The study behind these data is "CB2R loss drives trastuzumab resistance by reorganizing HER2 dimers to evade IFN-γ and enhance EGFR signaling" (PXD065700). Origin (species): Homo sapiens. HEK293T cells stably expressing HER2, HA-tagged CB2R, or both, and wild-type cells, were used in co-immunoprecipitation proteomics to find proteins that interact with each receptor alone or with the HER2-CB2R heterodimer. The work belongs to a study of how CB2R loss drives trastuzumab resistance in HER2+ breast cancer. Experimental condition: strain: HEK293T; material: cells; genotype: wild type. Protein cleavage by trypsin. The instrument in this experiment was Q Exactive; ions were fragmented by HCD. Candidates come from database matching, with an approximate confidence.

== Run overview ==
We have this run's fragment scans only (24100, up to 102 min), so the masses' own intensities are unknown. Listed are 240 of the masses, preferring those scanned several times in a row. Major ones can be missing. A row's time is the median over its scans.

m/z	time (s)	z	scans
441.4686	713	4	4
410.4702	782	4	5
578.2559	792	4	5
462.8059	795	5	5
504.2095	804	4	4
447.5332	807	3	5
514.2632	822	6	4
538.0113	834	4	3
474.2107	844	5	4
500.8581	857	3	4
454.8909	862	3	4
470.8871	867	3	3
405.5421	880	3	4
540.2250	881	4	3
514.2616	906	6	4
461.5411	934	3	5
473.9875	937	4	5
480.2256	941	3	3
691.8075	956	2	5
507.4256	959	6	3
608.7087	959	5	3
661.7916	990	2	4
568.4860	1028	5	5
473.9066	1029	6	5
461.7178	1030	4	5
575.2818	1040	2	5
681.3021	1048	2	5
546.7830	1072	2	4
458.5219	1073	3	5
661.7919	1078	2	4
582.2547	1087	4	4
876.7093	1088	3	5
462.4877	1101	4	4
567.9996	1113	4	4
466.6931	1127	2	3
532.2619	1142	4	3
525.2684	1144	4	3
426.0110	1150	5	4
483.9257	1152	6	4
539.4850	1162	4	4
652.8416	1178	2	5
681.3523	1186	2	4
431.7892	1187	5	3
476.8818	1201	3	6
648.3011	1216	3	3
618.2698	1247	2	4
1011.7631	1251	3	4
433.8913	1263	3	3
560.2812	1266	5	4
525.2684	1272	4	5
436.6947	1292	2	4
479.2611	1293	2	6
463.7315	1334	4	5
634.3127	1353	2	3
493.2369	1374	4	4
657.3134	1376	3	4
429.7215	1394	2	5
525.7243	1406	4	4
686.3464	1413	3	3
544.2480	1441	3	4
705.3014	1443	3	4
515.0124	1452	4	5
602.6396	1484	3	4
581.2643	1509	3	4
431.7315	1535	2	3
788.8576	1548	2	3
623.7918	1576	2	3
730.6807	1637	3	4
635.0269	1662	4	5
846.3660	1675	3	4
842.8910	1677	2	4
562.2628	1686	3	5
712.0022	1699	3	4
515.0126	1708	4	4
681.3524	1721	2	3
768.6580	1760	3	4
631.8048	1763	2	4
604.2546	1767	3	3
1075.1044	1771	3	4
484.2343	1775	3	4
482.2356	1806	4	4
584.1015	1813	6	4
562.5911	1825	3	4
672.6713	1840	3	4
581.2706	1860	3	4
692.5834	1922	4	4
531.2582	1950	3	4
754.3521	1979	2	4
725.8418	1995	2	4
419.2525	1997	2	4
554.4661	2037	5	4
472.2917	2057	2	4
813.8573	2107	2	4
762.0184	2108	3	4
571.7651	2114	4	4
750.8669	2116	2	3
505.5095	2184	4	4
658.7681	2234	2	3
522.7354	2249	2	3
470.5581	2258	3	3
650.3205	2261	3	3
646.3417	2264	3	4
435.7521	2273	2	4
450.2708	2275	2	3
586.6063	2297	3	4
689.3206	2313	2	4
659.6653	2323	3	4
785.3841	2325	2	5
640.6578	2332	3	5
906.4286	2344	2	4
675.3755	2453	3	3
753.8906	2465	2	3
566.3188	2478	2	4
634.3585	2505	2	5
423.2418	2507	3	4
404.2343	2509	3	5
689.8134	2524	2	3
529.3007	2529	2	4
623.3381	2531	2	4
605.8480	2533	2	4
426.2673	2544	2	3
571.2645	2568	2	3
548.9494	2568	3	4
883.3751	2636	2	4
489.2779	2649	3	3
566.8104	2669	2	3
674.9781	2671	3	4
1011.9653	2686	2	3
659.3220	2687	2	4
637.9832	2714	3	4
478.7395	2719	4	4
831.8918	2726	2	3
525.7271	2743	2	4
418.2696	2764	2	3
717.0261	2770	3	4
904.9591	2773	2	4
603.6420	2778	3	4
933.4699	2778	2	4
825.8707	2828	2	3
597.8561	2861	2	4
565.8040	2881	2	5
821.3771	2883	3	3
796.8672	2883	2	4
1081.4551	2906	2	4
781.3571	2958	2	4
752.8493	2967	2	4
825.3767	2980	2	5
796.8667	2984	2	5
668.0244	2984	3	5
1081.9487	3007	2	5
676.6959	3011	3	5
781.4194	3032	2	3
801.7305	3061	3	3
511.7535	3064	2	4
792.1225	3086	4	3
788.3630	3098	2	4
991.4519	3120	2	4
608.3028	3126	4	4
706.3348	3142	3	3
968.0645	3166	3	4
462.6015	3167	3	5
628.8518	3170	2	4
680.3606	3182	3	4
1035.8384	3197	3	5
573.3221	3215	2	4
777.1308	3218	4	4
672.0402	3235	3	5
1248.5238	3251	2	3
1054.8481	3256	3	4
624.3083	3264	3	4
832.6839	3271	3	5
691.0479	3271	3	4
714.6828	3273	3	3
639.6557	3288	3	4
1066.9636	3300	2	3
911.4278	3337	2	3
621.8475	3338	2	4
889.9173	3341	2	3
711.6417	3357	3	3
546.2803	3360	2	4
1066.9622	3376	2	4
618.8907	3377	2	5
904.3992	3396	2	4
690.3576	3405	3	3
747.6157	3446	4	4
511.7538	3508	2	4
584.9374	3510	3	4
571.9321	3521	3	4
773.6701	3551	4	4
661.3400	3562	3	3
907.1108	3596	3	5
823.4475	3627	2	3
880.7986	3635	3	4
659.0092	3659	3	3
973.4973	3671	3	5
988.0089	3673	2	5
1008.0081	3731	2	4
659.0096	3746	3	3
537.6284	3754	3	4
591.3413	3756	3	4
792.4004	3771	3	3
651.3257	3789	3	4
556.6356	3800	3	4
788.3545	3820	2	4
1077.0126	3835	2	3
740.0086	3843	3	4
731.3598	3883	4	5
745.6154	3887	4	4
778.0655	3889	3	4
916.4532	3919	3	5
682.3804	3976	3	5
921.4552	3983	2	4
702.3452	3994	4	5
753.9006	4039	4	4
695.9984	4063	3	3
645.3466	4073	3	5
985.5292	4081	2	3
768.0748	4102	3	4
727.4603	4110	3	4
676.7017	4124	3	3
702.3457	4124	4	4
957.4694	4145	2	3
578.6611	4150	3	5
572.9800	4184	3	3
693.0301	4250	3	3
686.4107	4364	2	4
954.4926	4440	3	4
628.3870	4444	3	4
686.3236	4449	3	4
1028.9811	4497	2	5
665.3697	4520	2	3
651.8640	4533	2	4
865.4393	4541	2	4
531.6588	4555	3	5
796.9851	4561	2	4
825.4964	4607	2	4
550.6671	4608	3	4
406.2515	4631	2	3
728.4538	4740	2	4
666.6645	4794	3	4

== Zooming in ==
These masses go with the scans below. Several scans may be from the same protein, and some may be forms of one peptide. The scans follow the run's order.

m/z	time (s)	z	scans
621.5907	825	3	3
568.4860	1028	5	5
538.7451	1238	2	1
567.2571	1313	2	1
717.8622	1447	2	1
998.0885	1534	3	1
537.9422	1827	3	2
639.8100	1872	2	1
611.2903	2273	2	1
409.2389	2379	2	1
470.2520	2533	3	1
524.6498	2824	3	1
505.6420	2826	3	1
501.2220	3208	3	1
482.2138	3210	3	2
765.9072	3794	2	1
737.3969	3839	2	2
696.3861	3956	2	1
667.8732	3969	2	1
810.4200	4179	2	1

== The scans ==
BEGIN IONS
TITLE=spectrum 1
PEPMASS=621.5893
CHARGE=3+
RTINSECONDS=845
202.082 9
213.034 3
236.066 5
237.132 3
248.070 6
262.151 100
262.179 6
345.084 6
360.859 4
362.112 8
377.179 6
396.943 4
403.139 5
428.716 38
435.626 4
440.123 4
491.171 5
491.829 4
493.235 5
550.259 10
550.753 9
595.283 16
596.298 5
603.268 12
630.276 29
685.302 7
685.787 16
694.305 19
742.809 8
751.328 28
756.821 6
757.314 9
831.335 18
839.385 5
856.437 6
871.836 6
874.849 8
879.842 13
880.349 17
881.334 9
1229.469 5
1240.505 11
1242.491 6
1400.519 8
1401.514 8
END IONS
Peak labels:
mz,ion
262.15,y2
377.18,y3
603.27,y5
856.44,y7
428.72,y7²⁺
493.24,y8²⁺
550.26,y9²⁺
630.28,y10²⁺
694.31,y11²⁺
751.33,y12²⁺
831.34,y13²⁺
874.85,y14²⁺
202.08,b2
362.11,b3
839.39,y7-NH3
685.30,y11-H2O²⁺
685.79,y11-NH3²⁺
742.81,y12-NH3²⁺
345.08,b3-NH3
1242.49,b10-H2O
248.07,internal SC(+57.02)
403.14,internal C(+57.02)NQ
595.28,internal PRPED
Best hit: NSC(+57.02)NQC(+57.02)NEPRPEDSR (0.99)
From: TATA-binding protein-associated factor 2N (TAF15, Q92804)

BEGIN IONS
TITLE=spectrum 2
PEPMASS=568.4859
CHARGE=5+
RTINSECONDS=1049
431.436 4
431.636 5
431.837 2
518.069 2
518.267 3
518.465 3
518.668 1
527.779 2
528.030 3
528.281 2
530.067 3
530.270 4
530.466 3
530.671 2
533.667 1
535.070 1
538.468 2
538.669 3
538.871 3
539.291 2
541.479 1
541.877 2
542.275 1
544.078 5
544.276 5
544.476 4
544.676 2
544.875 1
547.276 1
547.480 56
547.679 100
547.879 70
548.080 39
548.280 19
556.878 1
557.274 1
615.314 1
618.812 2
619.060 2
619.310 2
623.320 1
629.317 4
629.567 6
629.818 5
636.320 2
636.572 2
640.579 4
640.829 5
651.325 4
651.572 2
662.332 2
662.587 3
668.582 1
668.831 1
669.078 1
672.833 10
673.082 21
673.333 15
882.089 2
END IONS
Peak labels: -
Best hit: unassigned

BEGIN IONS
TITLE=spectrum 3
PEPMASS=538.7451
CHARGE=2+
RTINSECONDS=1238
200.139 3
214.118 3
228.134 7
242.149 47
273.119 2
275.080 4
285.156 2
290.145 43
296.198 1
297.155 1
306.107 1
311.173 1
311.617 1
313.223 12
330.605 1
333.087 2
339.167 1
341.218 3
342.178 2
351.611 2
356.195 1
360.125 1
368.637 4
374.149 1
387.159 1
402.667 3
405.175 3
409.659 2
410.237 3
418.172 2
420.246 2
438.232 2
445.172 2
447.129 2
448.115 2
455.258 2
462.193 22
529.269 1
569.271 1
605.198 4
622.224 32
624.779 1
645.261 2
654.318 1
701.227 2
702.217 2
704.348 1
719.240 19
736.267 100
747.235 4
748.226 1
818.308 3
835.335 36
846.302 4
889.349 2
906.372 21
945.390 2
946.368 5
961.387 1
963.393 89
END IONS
Peak labels:
mz,ion
290.15,y2
405.18,y3
462.19,y4
622.22,y5
311.62,y5²⁺
736.27,y6
368.64,y6²⁺
835.34,y7
418.17,y7²⁺
906.37,y8
963.39,y9
242.15,b3
341.22,b4
455.26,b5
273.12,y2-NH3
387.16,y3-H2O
445.17,y4-NH3
605.20,y5-NH3
719.24,y6-NH3
360.13,y6-NH3²⁺
818.31,y7-NH3
409.66,y7-NH3²⁺
889.35,y8-NH3
945.39,y9-H2O
946.37,y9-NH3
438.23,b5-NH3
313.22,a4
214.12,internal VN
228.13,internal GAV
275.08,internal NC(+57.02)
285.16,internal AVN
333.09,internal C(+57.02)GD
342.18,internal GAVN
374.15,internal VNC(+57.02)
447.13,internal NC(+57.02)GD
448.12,internal C(+57.02)GDD
Best hit: IGAVNC(+57.02)GDDR (0.99)
From: DnaJ homolog subfamily C member 10 (DNAJC10, Q8IXB1)

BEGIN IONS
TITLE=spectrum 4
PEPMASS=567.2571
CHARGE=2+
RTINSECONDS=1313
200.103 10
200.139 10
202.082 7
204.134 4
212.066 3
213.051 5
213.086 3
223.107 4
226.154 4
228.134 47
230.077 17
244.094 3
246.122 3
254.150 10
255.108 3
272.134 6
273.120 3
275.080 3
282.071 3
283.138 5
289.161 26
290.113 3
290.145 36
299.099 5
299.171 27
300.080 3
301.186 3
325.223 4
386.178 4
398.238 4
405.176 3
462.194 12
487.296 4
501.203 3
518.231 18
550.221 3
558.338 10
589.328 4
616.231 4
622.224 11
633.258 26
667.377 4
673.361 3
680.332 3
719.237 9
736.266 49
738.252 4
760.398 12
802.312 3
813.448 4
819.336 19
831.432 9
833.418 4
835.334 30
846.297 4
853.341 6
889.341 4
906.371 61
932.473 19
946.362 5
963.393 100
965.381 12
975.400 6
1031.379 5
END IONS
Relative to scan 3, this peptide measures about 57.02 Da heavier. Shared peaks include scan 3's y2, y3, y4, y5, y6, y7, y8 and y9. Moved by the same mass: scan 3's b3 to 299.17, b4 to 398.24.
Peak labels:
mz,ion
290.15,y2
405.18,y3
462.19,y4
622.22,y5
736.27,y6
835.33,y7
906.37,y8
963.39,y9
228.13,b2
299.17,b3
398.24,b4
272.13,y2-H2O
273.12,y2-NH3
719.24,y6-NH3
889.34,y8-NH3
946.36,y9-NH3
200.14,a2
275.08,internal NC(+57.02)
Best hit: (+57.02)-IGAVNC(+57.02)GDDR (0.85) or something unlisted (0.15)
From: DnaJ homolog subfamily C member 10 (DNAJC10, Q8IXB1)

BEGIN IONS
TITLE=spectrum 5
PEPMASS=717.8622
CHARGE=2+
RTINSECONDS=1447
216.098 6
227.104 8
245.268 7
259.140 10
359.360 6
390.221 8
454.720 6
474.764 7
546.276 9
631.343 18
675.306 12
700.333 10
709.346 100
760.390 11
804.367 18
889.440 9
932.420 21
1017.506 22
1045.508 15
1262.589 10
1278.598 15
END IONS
Peak labels:
mz,ion
631.34,y5
760.39,y6
889.44,y7
1017.51,y8
1278.60,y10
546.28,b4
804.37,b6
932.42,b7
1045.51,b8
259.14,y2-NH3
390.22,a3
709.35,prec-NH3²⁺
216.10,internal NT
Best hit: RNFQEEQINTR (0.99)
From: DnaJ homolog subfamily C member 10 (DNAJC10, Q8IXB1)

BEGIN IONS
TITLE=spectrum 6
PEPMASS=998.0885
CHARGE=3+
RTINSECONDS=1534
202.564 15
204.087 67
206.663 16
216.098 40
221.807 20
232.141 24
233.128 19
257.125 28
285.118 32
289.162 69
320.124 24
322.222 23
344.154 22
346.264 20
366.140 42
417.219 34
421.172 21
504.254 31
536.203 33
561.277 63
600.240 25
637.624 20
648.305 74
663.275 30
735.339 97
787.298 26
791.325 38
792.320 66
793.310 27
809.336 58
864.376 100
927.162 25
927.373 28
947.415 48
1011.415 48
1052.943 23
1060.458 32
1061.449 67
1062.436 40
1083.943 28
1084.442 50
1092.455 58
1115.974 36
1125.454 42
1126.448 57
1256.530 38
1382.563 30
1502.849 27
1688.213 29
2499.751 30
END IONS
Peak labels:
mz,ion
232.14,y2
289.16,y3
417.22,y4
504.25,y5
561.28,y6
648.31,y7
735.34,y8
864.38,y9
1011.42,y10
1126.45,y11
1382.56,y13
1092.46,y20²⁺
216.10,b2
809.34,b7
947.42,y10-CH4SO
1060.46,y20-CH4SO²⁺
1083.94,y20-NH3²⁺
285.12,b3-H2O
536.20,b5-NH3
663.28,b6-H2O
791.33,b7-H2O
792.32,b7-NH3
257.13,internal QQ
344.15,internal SQQ
1084.44,y20-NH3²⁺ isotope
Best hit: QSSYSQQPYNNQGQQQN(+0.98)M(+15.99)ESSGSQGGR (0.55) or QSSYSQQPYNNQGQQ(+0.98)QNM(+15.99)ESSGSQGGR (0.15) or QSSYSQQPYNNQGQQQ(+0.98)NM(+15.99)ESSGSQGGR (0.10) or QSSYSQQPYNN(+0.98)QGQQQNM(+15.99)ESSGSQGGR (0.05)
The site of the modification is ambiguous.
From: TATA-binding protein-associated factor 2N (TAF15, Q92804)

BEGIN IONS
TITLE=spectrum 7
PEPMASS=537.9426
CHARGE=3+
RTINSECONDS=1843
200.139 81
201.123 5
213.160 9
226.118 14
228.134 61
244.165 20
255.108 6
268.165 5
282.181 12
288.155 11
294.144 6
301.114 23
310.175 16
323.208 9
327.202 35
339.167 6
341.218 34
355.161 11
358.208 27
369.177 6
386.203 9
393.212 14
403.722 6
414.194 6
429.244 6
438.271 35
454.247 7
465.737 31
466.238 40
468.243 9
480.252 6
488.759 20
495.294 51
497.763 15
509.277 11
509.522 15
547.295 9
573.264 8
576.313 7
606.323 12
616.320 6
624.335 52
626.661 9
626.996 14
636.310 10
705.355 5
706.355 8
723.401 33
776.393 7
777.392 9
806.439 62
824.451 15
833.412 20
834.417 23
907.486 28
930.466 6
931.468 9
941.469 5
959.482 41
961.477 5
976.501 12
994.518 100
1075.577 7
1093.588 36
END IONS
Peak labels: -
Best hit: none found

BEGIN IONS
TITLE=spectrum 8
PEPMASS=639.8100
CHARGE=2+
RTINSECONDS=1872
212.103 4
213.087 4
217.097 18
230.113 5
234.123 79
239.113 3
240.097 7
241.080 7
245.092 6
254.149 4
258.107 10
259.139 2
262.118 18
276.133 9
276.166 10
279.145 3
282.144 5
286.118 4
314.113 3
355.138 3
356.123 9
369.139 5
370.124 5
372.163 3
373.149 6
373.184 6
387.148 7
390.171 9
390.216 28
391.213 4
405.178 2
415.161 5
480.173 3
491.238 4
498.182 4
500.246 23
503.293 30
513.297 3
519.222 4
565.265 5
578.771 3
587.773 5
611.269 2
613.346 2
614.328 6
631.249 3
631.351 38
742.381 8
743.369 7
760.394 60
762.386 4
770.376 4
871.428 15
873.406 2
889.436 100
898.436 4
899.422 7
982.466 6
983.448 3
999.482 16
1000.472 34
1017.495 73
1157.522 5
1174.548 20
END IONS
Relative to scan 5, the neutral mass is about 156.10 Da lighter. The peaks in common include that scan's y5, y6, y7 and y8.
Peak labels:
mz,ion
276.17,y2
503.29,y4
631.35,y5
760.39,y6
889.44,y7
1017.50,y8
262.12,b2
519.22,b4
259.14,y2-NH3
373.18,y3-NH3
613.35,y5-H2O
614.33,y5-NH3
742.38,y6-H2O
743.37,y6-NH3
871.43,y7-H2O
999.48,y8-H2O
1000.47,y8-NH3
500.25,y8-H2O²⁺
245.09,b2-NH3
372.16,b3-H2O
373.15,b3-NH3
234.12,a2
230.11,internal QE-CO
240.10,internal QE-H2O
258.11,internal QE
276.13,internal FQ
369.14,internal QEE-H2O
387.15,internal QEE
405.18,internal FQE
Best hit: NFQEEQINTR (0.99)
From: DnaJ homolog subfamily C member 10 (DNAJC10, Q8IXB1)

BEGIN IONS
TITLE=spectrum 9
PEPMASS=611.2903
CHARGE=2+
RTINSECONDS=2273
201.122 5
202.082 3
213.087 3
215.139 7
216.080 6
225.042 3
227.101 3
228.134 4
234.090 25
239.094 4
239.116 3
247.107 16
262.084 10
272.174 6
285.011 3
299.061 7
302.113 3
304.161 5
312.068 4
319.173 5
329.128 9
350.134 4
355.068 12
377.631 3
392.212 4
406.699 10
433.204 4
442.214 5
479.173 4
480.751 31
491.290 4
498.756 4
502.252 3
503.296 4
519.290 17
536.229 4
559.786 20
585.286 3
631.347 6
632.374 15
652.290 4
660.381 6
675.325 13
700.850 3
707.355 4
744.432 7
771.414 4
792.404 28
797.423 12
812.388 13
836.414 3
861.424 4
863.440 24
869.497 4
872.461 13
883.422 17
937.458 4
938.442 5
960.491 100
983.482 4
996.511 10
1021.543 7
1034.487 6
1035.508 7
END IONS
Peak labels:
mz,ion
319.17,y3
519.29,y5
632.37,y6
792.40,y7
863.44,y8
960.49,y9
480.75,y9²⁺
262.08,b2
234.09,a2
201.12,internal IS
329.13,internal PAC(+57.02)
442.21,internal PAC(+57.02)I
Best hit: C(+57.02)TPAC(+57.02)ISLGSR (0.99)
From: Heat shock 70 kDa protein 4L (HSPA4L, O95757)

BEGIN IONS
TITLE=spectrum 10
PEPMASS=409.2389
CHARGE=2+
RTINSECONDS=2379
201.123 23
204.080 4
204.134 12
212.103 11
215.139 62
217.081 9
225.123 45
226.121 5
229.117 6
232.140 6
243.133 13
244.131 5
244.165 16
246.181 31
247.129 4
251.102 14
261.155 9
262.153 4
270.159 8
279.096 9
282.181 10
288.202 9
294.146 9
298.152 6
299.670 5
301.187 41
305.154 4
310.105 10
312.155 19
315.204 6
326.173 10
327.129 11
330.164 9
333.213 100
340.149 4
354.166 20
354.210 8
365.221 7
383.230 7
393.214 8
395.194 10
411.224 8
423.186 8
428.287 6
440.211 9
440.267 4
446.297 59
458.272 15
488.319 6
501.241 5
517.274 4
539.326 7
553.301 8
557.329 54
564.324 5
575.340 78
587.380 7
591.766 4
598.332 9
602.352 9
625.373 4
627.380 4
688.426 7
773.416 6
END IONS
Peak labels:
mz,ion
246.18,y2
333.21,y3
446.30,y4
575.34,y5
688.43,y6
243.13,b2
315.20,y3-H2O
428.29,y4-H2O
557.33,y5-H2O
225.12,b2-H2O
354.17,b3-H2O
215.14,a2
201.12,internal LS
312.16,internal ELS-H2O
330.16,internal ELS
Best hit: ELELSVK (0.98)
From: Transcription termination factor 3, mitochondrial (MTERF3, Q96E29) (or a close relative)

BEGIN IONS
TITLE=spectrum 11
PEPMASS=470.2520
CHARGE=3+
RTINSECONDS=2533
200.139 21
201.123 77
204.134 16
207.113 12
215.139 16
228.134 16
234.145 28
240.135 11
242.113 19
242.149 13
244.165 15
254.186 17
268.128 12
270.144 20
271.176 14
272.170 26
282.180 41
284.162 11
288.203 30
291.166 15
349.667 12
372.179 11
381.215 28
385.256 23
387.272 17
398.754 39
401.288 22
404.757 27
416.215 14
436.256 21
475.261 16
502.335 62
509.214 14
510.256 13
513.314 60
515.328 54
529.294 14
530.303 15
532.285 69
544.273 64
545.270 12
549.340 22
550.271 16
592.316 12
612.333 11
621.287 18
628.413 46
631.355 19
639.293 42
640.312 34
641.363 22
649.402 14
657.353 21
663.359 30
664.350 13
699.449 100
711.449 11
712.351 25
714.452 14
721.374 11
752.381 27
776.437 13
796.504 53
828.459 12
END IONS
Peak labels:
mz,ion
234.15,y2
381.22,y3
510.26,y4
639.29,y5
752.38,y6
416.22,b3
544.27,b4
657.35,b5
621.29,y5-H2O
270.14,b2-NH3
Best hit: (+57.02)-TKEQILEEFSK (0.35) or TK(+57.02)EQILEEFSK (0.25) or TKE(+57.02)QILEEFSK (0.10) or something unlisted (0.30)
The site of the modification is ambiguous.
From: Heterogeneous nuclear ribonucleoprotein Q (SYNCRIP, O60506), if the peptide is right

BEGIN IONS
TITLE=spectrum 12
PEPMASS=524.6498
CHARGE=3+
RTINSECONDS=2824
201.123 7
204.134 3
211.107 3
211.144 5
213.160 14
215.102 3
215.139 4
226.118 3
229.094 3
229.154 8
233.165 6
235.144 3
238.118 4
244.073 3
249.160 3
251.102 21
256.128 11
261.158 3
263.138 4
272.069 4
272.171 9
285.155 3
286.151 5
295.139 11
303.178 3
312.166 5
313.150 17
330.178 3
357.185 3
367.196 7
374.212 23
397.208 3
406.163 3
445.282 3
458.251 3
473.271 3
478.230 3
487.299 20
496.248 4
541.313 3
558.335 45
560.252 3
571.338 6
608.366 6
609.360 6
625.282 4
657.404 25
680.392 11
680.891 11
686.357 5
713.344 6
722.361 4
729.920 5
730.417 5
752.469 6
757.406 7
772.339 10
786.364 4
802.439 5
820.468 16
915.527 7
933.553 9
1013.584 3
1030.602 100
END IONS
Peak labels:
mz,ion
303.18,y2
374.21,y3
487.30,y4
558.34,y5
657.40,y6
820.47,y7
933.55,y8
1030.60,y9
608.37,y10²⁺
680.39,y12²⁺
729.92,y13²⁺
213.16,b2
752.47,b7
915.53,b8
286.15,y2-NH3
357.19,y3-NH3
541.31,y5-NH3
1013.58,y9-NH3
211.14,internal PL
235.14,internal YV-CO
263.14,internal YV
312.17,internal GSK(+57.02)-H2O
330.18,internal GSK(+57.02)
680.89,y12²⁺ isotope
730.42,y13²⁺ isotope
Best hit: IVGSK(+57.02)PLYVALAQR (0.90)
From: Polyadenylate-binding protein 4 (PABPC4, Q13310)

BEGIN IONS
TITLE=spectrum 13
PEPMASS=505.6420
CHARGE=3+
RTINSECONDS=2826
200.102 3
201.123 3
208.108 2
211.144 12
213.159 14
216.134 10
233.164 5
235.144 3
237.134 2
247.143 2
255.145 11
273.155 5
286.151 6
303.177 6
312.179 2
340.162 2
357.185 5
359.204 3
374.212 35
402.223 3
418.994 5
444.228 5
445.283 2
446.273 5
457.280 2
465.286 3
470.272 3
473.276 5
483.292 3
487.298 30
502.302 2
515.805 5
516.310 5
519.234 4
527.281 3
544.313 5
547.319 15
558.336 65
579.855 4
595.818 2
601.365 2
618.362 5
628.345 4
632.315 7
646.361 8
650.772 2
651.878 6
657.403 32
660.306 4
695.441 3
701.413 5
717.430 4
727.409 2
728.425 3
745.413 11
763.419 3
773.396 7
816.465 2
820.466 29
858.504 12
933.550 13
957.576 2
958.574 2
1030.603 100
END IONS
Against scan 12, the neutral mass is about 57.02 Da lighter. Recurring here: that scan's y2, y3, y4, y5, y6, y7, y8 and y9. Moved by the same mass, divided by the ion's charge: that scan's b7 to 695.44, b8 to 858.50, y10²⁺ to 579.86, y12²⁺ to 651.88, y13²⁺ to 701.41.
Peak labels:
mz,ion
303.18,y2
374.21,y3
487.30,y4
558.34,y5
657.40,y6
820.47,y7
933.55,y8
1030.60,y9
515.81,y9²⁺
579.86,y10²⁺
651.88,y12²⁺
701.41,y13²⁺
213.16,b2
695.44,b7
858.50,b8
957.58,b9
286.15,y2-NH3
357.19,y3-NH3
470.27,y4-NH3
402.22,y7-NH3²⁺
200.10,internal AQ
211.14,internal PL
216.13,internal SK
255.15,internal GSK-H2O
273.16,internal GSK
473.28,internal PLYV
502.30,internal KPLY
544.31,internal PLYVA
516.31,y9²⁺ isotope
958.57,b9 isotope
Best hit: IVGSKPLYVALAQR (0.99)
From: Polyadenylate-binding protein 4 (PABPC4, Q13310)

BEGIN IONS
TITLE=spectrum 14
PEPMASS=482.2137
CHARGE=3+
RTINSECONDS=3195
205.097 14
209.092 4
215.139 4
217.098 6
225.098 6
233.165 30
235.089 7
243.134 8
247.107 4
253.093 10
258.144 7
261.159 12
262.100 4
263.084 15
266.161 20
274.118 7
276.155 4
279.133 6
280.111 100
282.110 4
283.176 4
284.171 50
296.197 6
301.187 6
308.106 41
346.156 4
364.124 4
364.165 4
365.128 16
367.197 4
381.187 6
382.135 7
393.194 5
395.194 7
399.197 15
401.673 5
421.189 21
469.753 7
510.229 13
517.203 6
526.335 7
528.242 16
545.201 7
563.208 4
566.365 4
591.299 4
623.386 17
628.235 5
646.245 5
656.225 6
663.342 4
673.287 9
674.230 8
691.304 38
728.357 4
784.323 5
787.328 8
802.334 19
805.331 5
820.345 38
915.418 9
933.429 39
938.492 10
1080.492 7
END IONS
Peak labels:
mz,ion
284.17,y2
399.20,y3
528.24,y4
691.30,y5
346.16,y5²⁺
820.35,y6
933.43,y7
1080.49,y8
205.10,b2
365.13,b3
266.16,y2-H2O
381.19,y3-H2O
510.23,y4-H2O
673.29,y5-H2O
802.33,y6-H2O
401.67,y6-H2O²⁺
915.42,y7-H2O
364.12,internal EDH-H2O
382.14,internal EDH
421.19,internal C(+57.02)FL
545.20,internal YEDH
Best hit: GFC(+57.02)FLEYEDHK (0.99)
From: Heterogeneous nuclear ribonucleoprotein Q (SYNCRIP, O60506) (or a close relative)

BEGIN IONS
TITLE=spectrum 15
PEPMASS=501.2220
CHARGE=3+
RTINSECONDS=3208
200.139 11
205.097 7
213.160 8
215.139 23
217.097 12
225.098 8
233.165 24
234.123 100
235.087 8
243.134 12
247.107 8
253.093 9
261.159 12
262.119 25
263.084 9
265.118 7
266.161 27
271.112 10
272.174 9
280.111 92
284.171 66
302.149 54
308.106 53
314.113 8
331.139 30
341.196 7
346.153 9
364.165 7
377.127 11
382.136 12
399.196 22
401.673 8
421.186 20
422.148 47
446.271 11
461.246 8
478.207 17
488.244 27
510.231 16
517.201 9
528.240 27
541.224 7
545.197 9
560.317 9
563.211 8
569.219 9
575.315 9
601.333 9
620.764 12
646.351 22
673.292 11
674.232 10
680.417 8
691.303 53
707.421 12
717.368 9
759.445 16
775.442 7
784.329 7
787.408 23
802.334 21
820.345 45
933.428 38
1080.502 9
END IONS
Compared with scan 14, the neutral mass is about 57.02 Da heavier. The peaks in common include that scan's y2, y3, y4, y5, y5²⁺, y6, y7 and y8. Moved by the same mass: scan 14's b2 to 262.12, b3 to 422.15.
Peak labels:
mz,ion
284.17,y2
399.20,y3
528.24,y4
691.30,y5
346.15,y5²⁺
820.35,y6
933.43,y7
1080.50,y8
620.76,y9²⁺
262.12,b2
422.15,b3
569.22,b4
266.16,y2-H2O
510.23,y4-H2O
673.29,y5-H2O
802.33,y6-H2O
401.67,y6-H2O²⁺
234.12,a2
541.22,a4
215.14,internal LE-CO
225.10,internal DH-CO
233.17,internal FL-CO
243.13,internal LE
253.09,internal DH
261.16,internal FL
280.11,internal FC(+57.02)-CO
308.11,internal FC(+57.02)
382.14,internal EDH
421.19,internal C(+57.02)FL
545.20,internal YEDH
Best hit: (+57.02)-GFC(+57.02)FLEYEDHK (0.75) or something unlisted (0.25)
From: Heterogeneous nuclear ribonucleoprotein Q (SYNCRIP, O60506) (or a close relative), if the peptide is right

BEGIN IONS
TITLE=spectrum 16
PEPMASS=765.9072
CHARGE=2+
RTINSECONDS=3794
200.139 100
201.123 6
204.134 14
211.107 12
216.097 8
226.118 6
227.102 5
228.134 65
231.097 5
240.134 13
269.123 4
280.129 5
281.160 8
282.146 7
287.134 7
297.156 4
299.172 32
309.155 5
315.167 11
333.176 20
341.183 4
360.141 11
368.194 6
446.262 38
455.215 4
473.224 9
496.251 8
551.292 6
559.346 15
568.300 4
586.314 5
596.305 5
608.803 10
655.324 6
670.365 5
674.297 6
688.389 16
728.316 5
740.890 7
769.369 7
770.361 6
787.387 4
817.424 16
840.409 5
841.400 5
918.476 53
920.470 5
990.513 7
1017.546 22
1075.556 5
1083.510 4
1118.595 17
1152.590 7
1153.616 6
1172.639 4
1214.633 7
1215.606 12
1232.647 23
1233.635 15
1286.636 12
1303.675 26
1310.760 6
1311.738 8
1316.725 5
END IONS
Peak labels:
mz,ion
204.13,y1
333.18,y2
446.26,y3
559.35,y4
688.39,y5
817.42,y6
918.48,y7
1017.55,y8
1118.60,y9
1232.65,y10
1303.68,y11
228.13,b2
299.17,b3
315.17,y2-H2O
551.29,y9-NH3²⁺
1214.63,y10-H2O
1215.61,y10-NH3
211.11,b2-NH3
281.16,b3-H2O
282.15,b3-NH3
496.25,b5-H2O
596.31,b6-NH3
200.14,a2
201.12,internal TV
216.10,internal NT
231.10,internal TE
269.12,internal ANT-H2O
287.13,internal ANT
360.14,internal TEE
473.22,internal TEEI
Best hit: NLANTVTEEILEK(+57.02) (0.65) or NLANTVTEEILE(+57.02)K (0.10) or something unlisted (0.25)
The site of the modification is ambiguous.
From: Heterogeneous nuclear ribonucleoprotein Q (SYNCRIP, O60506), if the peptide is right

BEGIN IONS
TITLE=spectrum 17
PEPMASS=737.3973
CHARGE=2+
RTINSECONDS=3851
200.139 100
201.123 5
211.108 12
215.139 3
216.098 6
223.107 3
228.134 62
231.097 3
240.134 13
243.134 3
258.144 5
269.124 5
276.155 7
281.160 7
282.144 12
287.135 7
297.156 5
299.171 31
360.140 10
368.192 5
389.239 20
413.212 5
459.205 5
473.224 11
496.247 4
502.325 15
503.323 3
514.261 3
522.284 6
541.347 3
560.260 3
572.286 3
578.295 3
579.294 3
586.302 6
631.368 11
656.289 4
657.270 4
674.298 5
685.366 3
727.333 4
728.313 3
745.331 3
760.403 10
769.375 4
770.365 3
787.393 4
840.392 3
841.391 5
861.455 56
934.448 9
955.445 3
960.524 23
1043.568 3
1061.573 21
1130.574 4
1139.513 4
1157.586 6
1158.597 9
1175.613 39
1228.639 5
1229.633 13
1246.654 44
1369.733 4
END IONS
Peak labels:
mz,ion
276.16,y2
389.24,y3
502.33,y4
631.37,y5
760.40,y6
861.46,y7
960.52,y8
1061.57,y9
1175.61,y10
1246.65,y11
228.13,b2
299.17,b3
413.21,b4
514.26,b5
258.14,y2-H2O
1043.57,y9-H2O
522.28,y9-H2O²⁺
1158.60,y10-NH3
1228.64,y11-H2O
1229.63,y11-NH3
211.11,b2-NH3
281.16,b3-H2O
282.14,b3-NH3
496.25,b5-H2O
955.45,b9-NH3
200.14,a2
201.12,internal TV
215.14,internal EI-CO
216.10,internal NT
231.10,internal TE
243.13,internal EI
269.12,internal ANT-H2O
287.14,internal ANT
360.14,internal TEE
459.21,internal VTEE
473.22,internal TEEI
Best hit: NLANTVTEEILEK (0.99)
From: Heterogeneous nuclear ribonucleoprotein Q (SYNCRIP, O60506)

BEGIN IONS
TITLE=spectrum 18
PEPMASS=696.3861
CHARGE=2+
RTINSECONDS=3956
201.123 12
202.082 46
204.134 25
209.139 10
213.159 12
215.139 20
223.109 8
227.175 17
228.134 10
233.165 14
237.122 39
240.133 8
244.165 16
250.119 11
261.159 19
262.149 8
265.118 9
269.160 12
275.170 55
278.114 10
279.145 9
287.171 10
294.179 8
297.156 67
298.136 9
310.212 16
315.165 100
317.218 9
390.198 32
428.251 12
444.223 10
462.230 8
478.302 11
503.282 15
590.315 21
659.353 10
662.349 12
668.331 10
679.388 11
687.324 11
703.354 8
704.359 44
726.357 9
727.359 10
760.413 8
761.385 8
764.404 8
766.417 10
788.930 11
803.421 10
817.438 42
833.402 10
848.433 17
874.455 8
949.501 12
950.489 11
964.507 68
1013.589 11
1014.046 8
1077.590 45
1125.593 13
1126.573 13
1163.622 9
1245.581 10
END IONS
Peak labels: -
Best hit: unknown

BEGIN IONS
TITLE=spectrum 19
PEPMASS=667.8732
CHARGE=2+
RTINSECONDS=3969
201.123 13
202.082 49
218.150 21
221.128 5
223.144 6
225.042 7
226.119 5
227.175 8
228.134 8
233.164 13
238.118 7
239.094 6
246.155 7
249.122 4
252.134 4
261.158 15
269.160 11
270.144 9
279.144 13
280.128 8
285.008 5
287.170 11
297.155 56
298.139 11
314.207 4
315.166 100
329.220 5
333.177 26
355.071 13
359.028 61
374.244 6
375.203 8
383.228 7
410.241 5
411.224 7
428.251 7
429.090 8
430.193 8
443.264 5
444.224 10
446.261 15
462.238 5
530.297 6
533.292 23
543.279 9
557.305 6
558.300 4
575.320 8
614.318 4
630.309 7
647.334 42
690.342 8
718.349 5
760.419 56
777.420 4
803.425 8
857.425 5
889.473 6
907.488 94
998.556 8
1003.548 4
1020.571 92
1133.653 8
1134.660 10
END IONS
Peak labels:
mz,ion
218.15,y2
333.18,y3
446.26,y4
533.29,y5
647.33,y6
760.42,y7
907.49,y8
1020.57,y9
1133.65,y10
202.08,b2
315.17,b3
428.25,b4
575.32,b5
889.47,b8
201.12,y2-NH3
630.31,y6-NH3
1003.55,y9-NH3
297.16,b3-H2O
298.14,b3-NH3
410.24,b4-H2O
411.22,b4-NH3
557.31,b5-H2O
287.17,a3
227.18,internal IL
228.13,internal LN
233.16,internal LF-CO
261.16,internal LF
314.21,internal SIL
374.24,internal ILF
375.20,internal FLN
430.19,internal NSLD
462.24,internal FLNS
1134.66,y10 isotope
Best hit: NSILFLNSLDAK (0.99)
From: DnaJ homolog subfamily C member 10 (DNAJC10, Q8IXB1)

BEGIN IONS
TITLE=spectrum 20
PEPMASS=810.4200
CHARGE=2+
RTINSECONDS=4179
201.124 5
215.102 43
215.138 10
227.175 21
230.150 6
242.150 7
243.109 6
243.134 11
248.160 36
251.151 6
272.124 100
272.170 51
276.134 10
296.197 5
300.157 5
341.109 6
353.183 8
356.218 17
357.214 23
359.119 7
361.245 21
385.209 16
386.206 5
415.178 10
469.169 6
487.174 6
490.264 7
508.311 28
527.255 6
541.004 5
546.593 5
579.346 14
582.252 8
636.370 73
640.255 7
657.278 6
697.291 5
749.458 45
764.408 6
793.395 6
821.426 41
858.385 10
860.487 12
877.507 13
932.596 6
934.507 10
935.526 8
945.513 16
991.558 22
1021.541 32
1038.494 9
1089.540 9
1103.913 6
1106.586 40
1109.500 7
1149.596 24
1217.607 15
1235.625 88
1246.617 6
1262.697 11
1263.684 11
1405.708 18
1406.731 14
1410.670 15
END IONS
Peak labels:
mz,ion
248.16,y2
361.25,y3
508.31,y4
579.35,y5
636.37,y6
749.46,y7
877.51,y8
991.56,y9
1106.59,y10
1235.63,y11
215.10,b2
272.12,b3
385.21,b4
230.15,y2-H2O
860.49,y8-NH3
1089.54,y10-NH3
1217.61,y11-H2O
357.21,a4
215.14,internal LT
242.15,internal QL
243.11,internal NQ
243.13,internal IE
276.13,internal GAF
300.16,internal GIE
341.11,internal EDN-H2O
359.12,internal EDN
487.17,internal EDNQ
Best hit: DVGIEDNQLGAFLTK (0.99)
From: Transcription termination factor 3, mitochondrial (MTERF3, Q96E29)

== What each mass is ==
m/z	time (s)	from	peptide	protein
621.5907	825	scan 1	NSC(+57.02)NQC(+57.02)NEPRPEDSR	TAF15
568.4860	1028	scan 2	unassigned	-
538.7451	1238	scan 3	IGAVNC(+57.02)GDDR	DNAJC10
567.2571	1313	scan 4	(+57.02)-IGAVNC(+57.02)GDDR	DNAJC10
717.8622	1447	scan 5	RNFQEEQINTR	DNAJC10
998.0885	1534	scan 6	QSSYSQQPYNNQGQQQN(+0.98)M(+15.99)ESSGSQGGR (site uncertain)	TAF15
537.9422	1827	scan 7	unassigned	-
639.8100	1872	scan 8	NFQEEQINTR	DNAJC10
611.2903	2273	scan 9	C(+57.02)TPAC(+57.02)ISLGSR	HSPA4L
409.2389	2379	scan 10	ELELSVK	MTERF3 (or a close relative)
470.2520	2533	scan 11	(+57.02)-TKEQILEEFSK (only a guess)	SYNCRIP, if the peptide is right
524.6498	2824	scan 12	IVGSK(+57.02)PLYVALAQR	PABPC4
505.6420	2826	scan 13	IVGSKPLYVALAQR	PABPC4
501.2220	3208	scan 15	(+57.02)-GFC(+57.02)FLEYEDHK (uncertain)	SYNCRIP (or a close relative), if the peptide is right
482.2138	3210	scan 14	GFC(+57.02)FLEYEDHK	SYNCRIP (or a close relative)
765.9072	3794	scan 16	NLANTVTEEILEK(+57.02) (uncertain)	SYNCRIP, if the peptide is right
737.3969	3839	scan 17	NLANTVTEEILEK	SYNCRIP
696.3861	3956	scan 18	unassigned	-
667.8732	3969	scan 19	NSILFLNSLDAK	DNAJC10
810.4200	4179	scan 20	DVGIEDNQLGAFLTK	MTERF3

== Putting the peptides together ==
- Scans 1 and 6: 2 peptides of TATA-binding protein-associated factor 2N (TAF15, Q92804). These scans cover residues 75-101 and 374-388 of its 592 residues.
- Scans 3, 4, 5, 8 and 19: 4 peptides of DnaJ homolog subfamily C member 10 (DNAJC10, Q8IXB1). These scans cover residues 181-190, 326-337 and 756-766 of its 793 residues.
- Scans 10 and 20: 2 peptides of Transcription termination factor 3, mitochondrial (MTERF3, Q96E29). These scans cover residues 197-211 and 268-274 of its 417 residues. 1 of the peptides could also come from a close relative.
- Scans 14 and 17: 2 peptides of Heterogeneous nuclear ribonucleoprotein Q (SYNCRIP, O60506). These scans cover residues 287-297 and 344-356 of its 623 residues. 1 of the peptides could also come from a close relative. Scans 11, 15 and 16 may belong here too.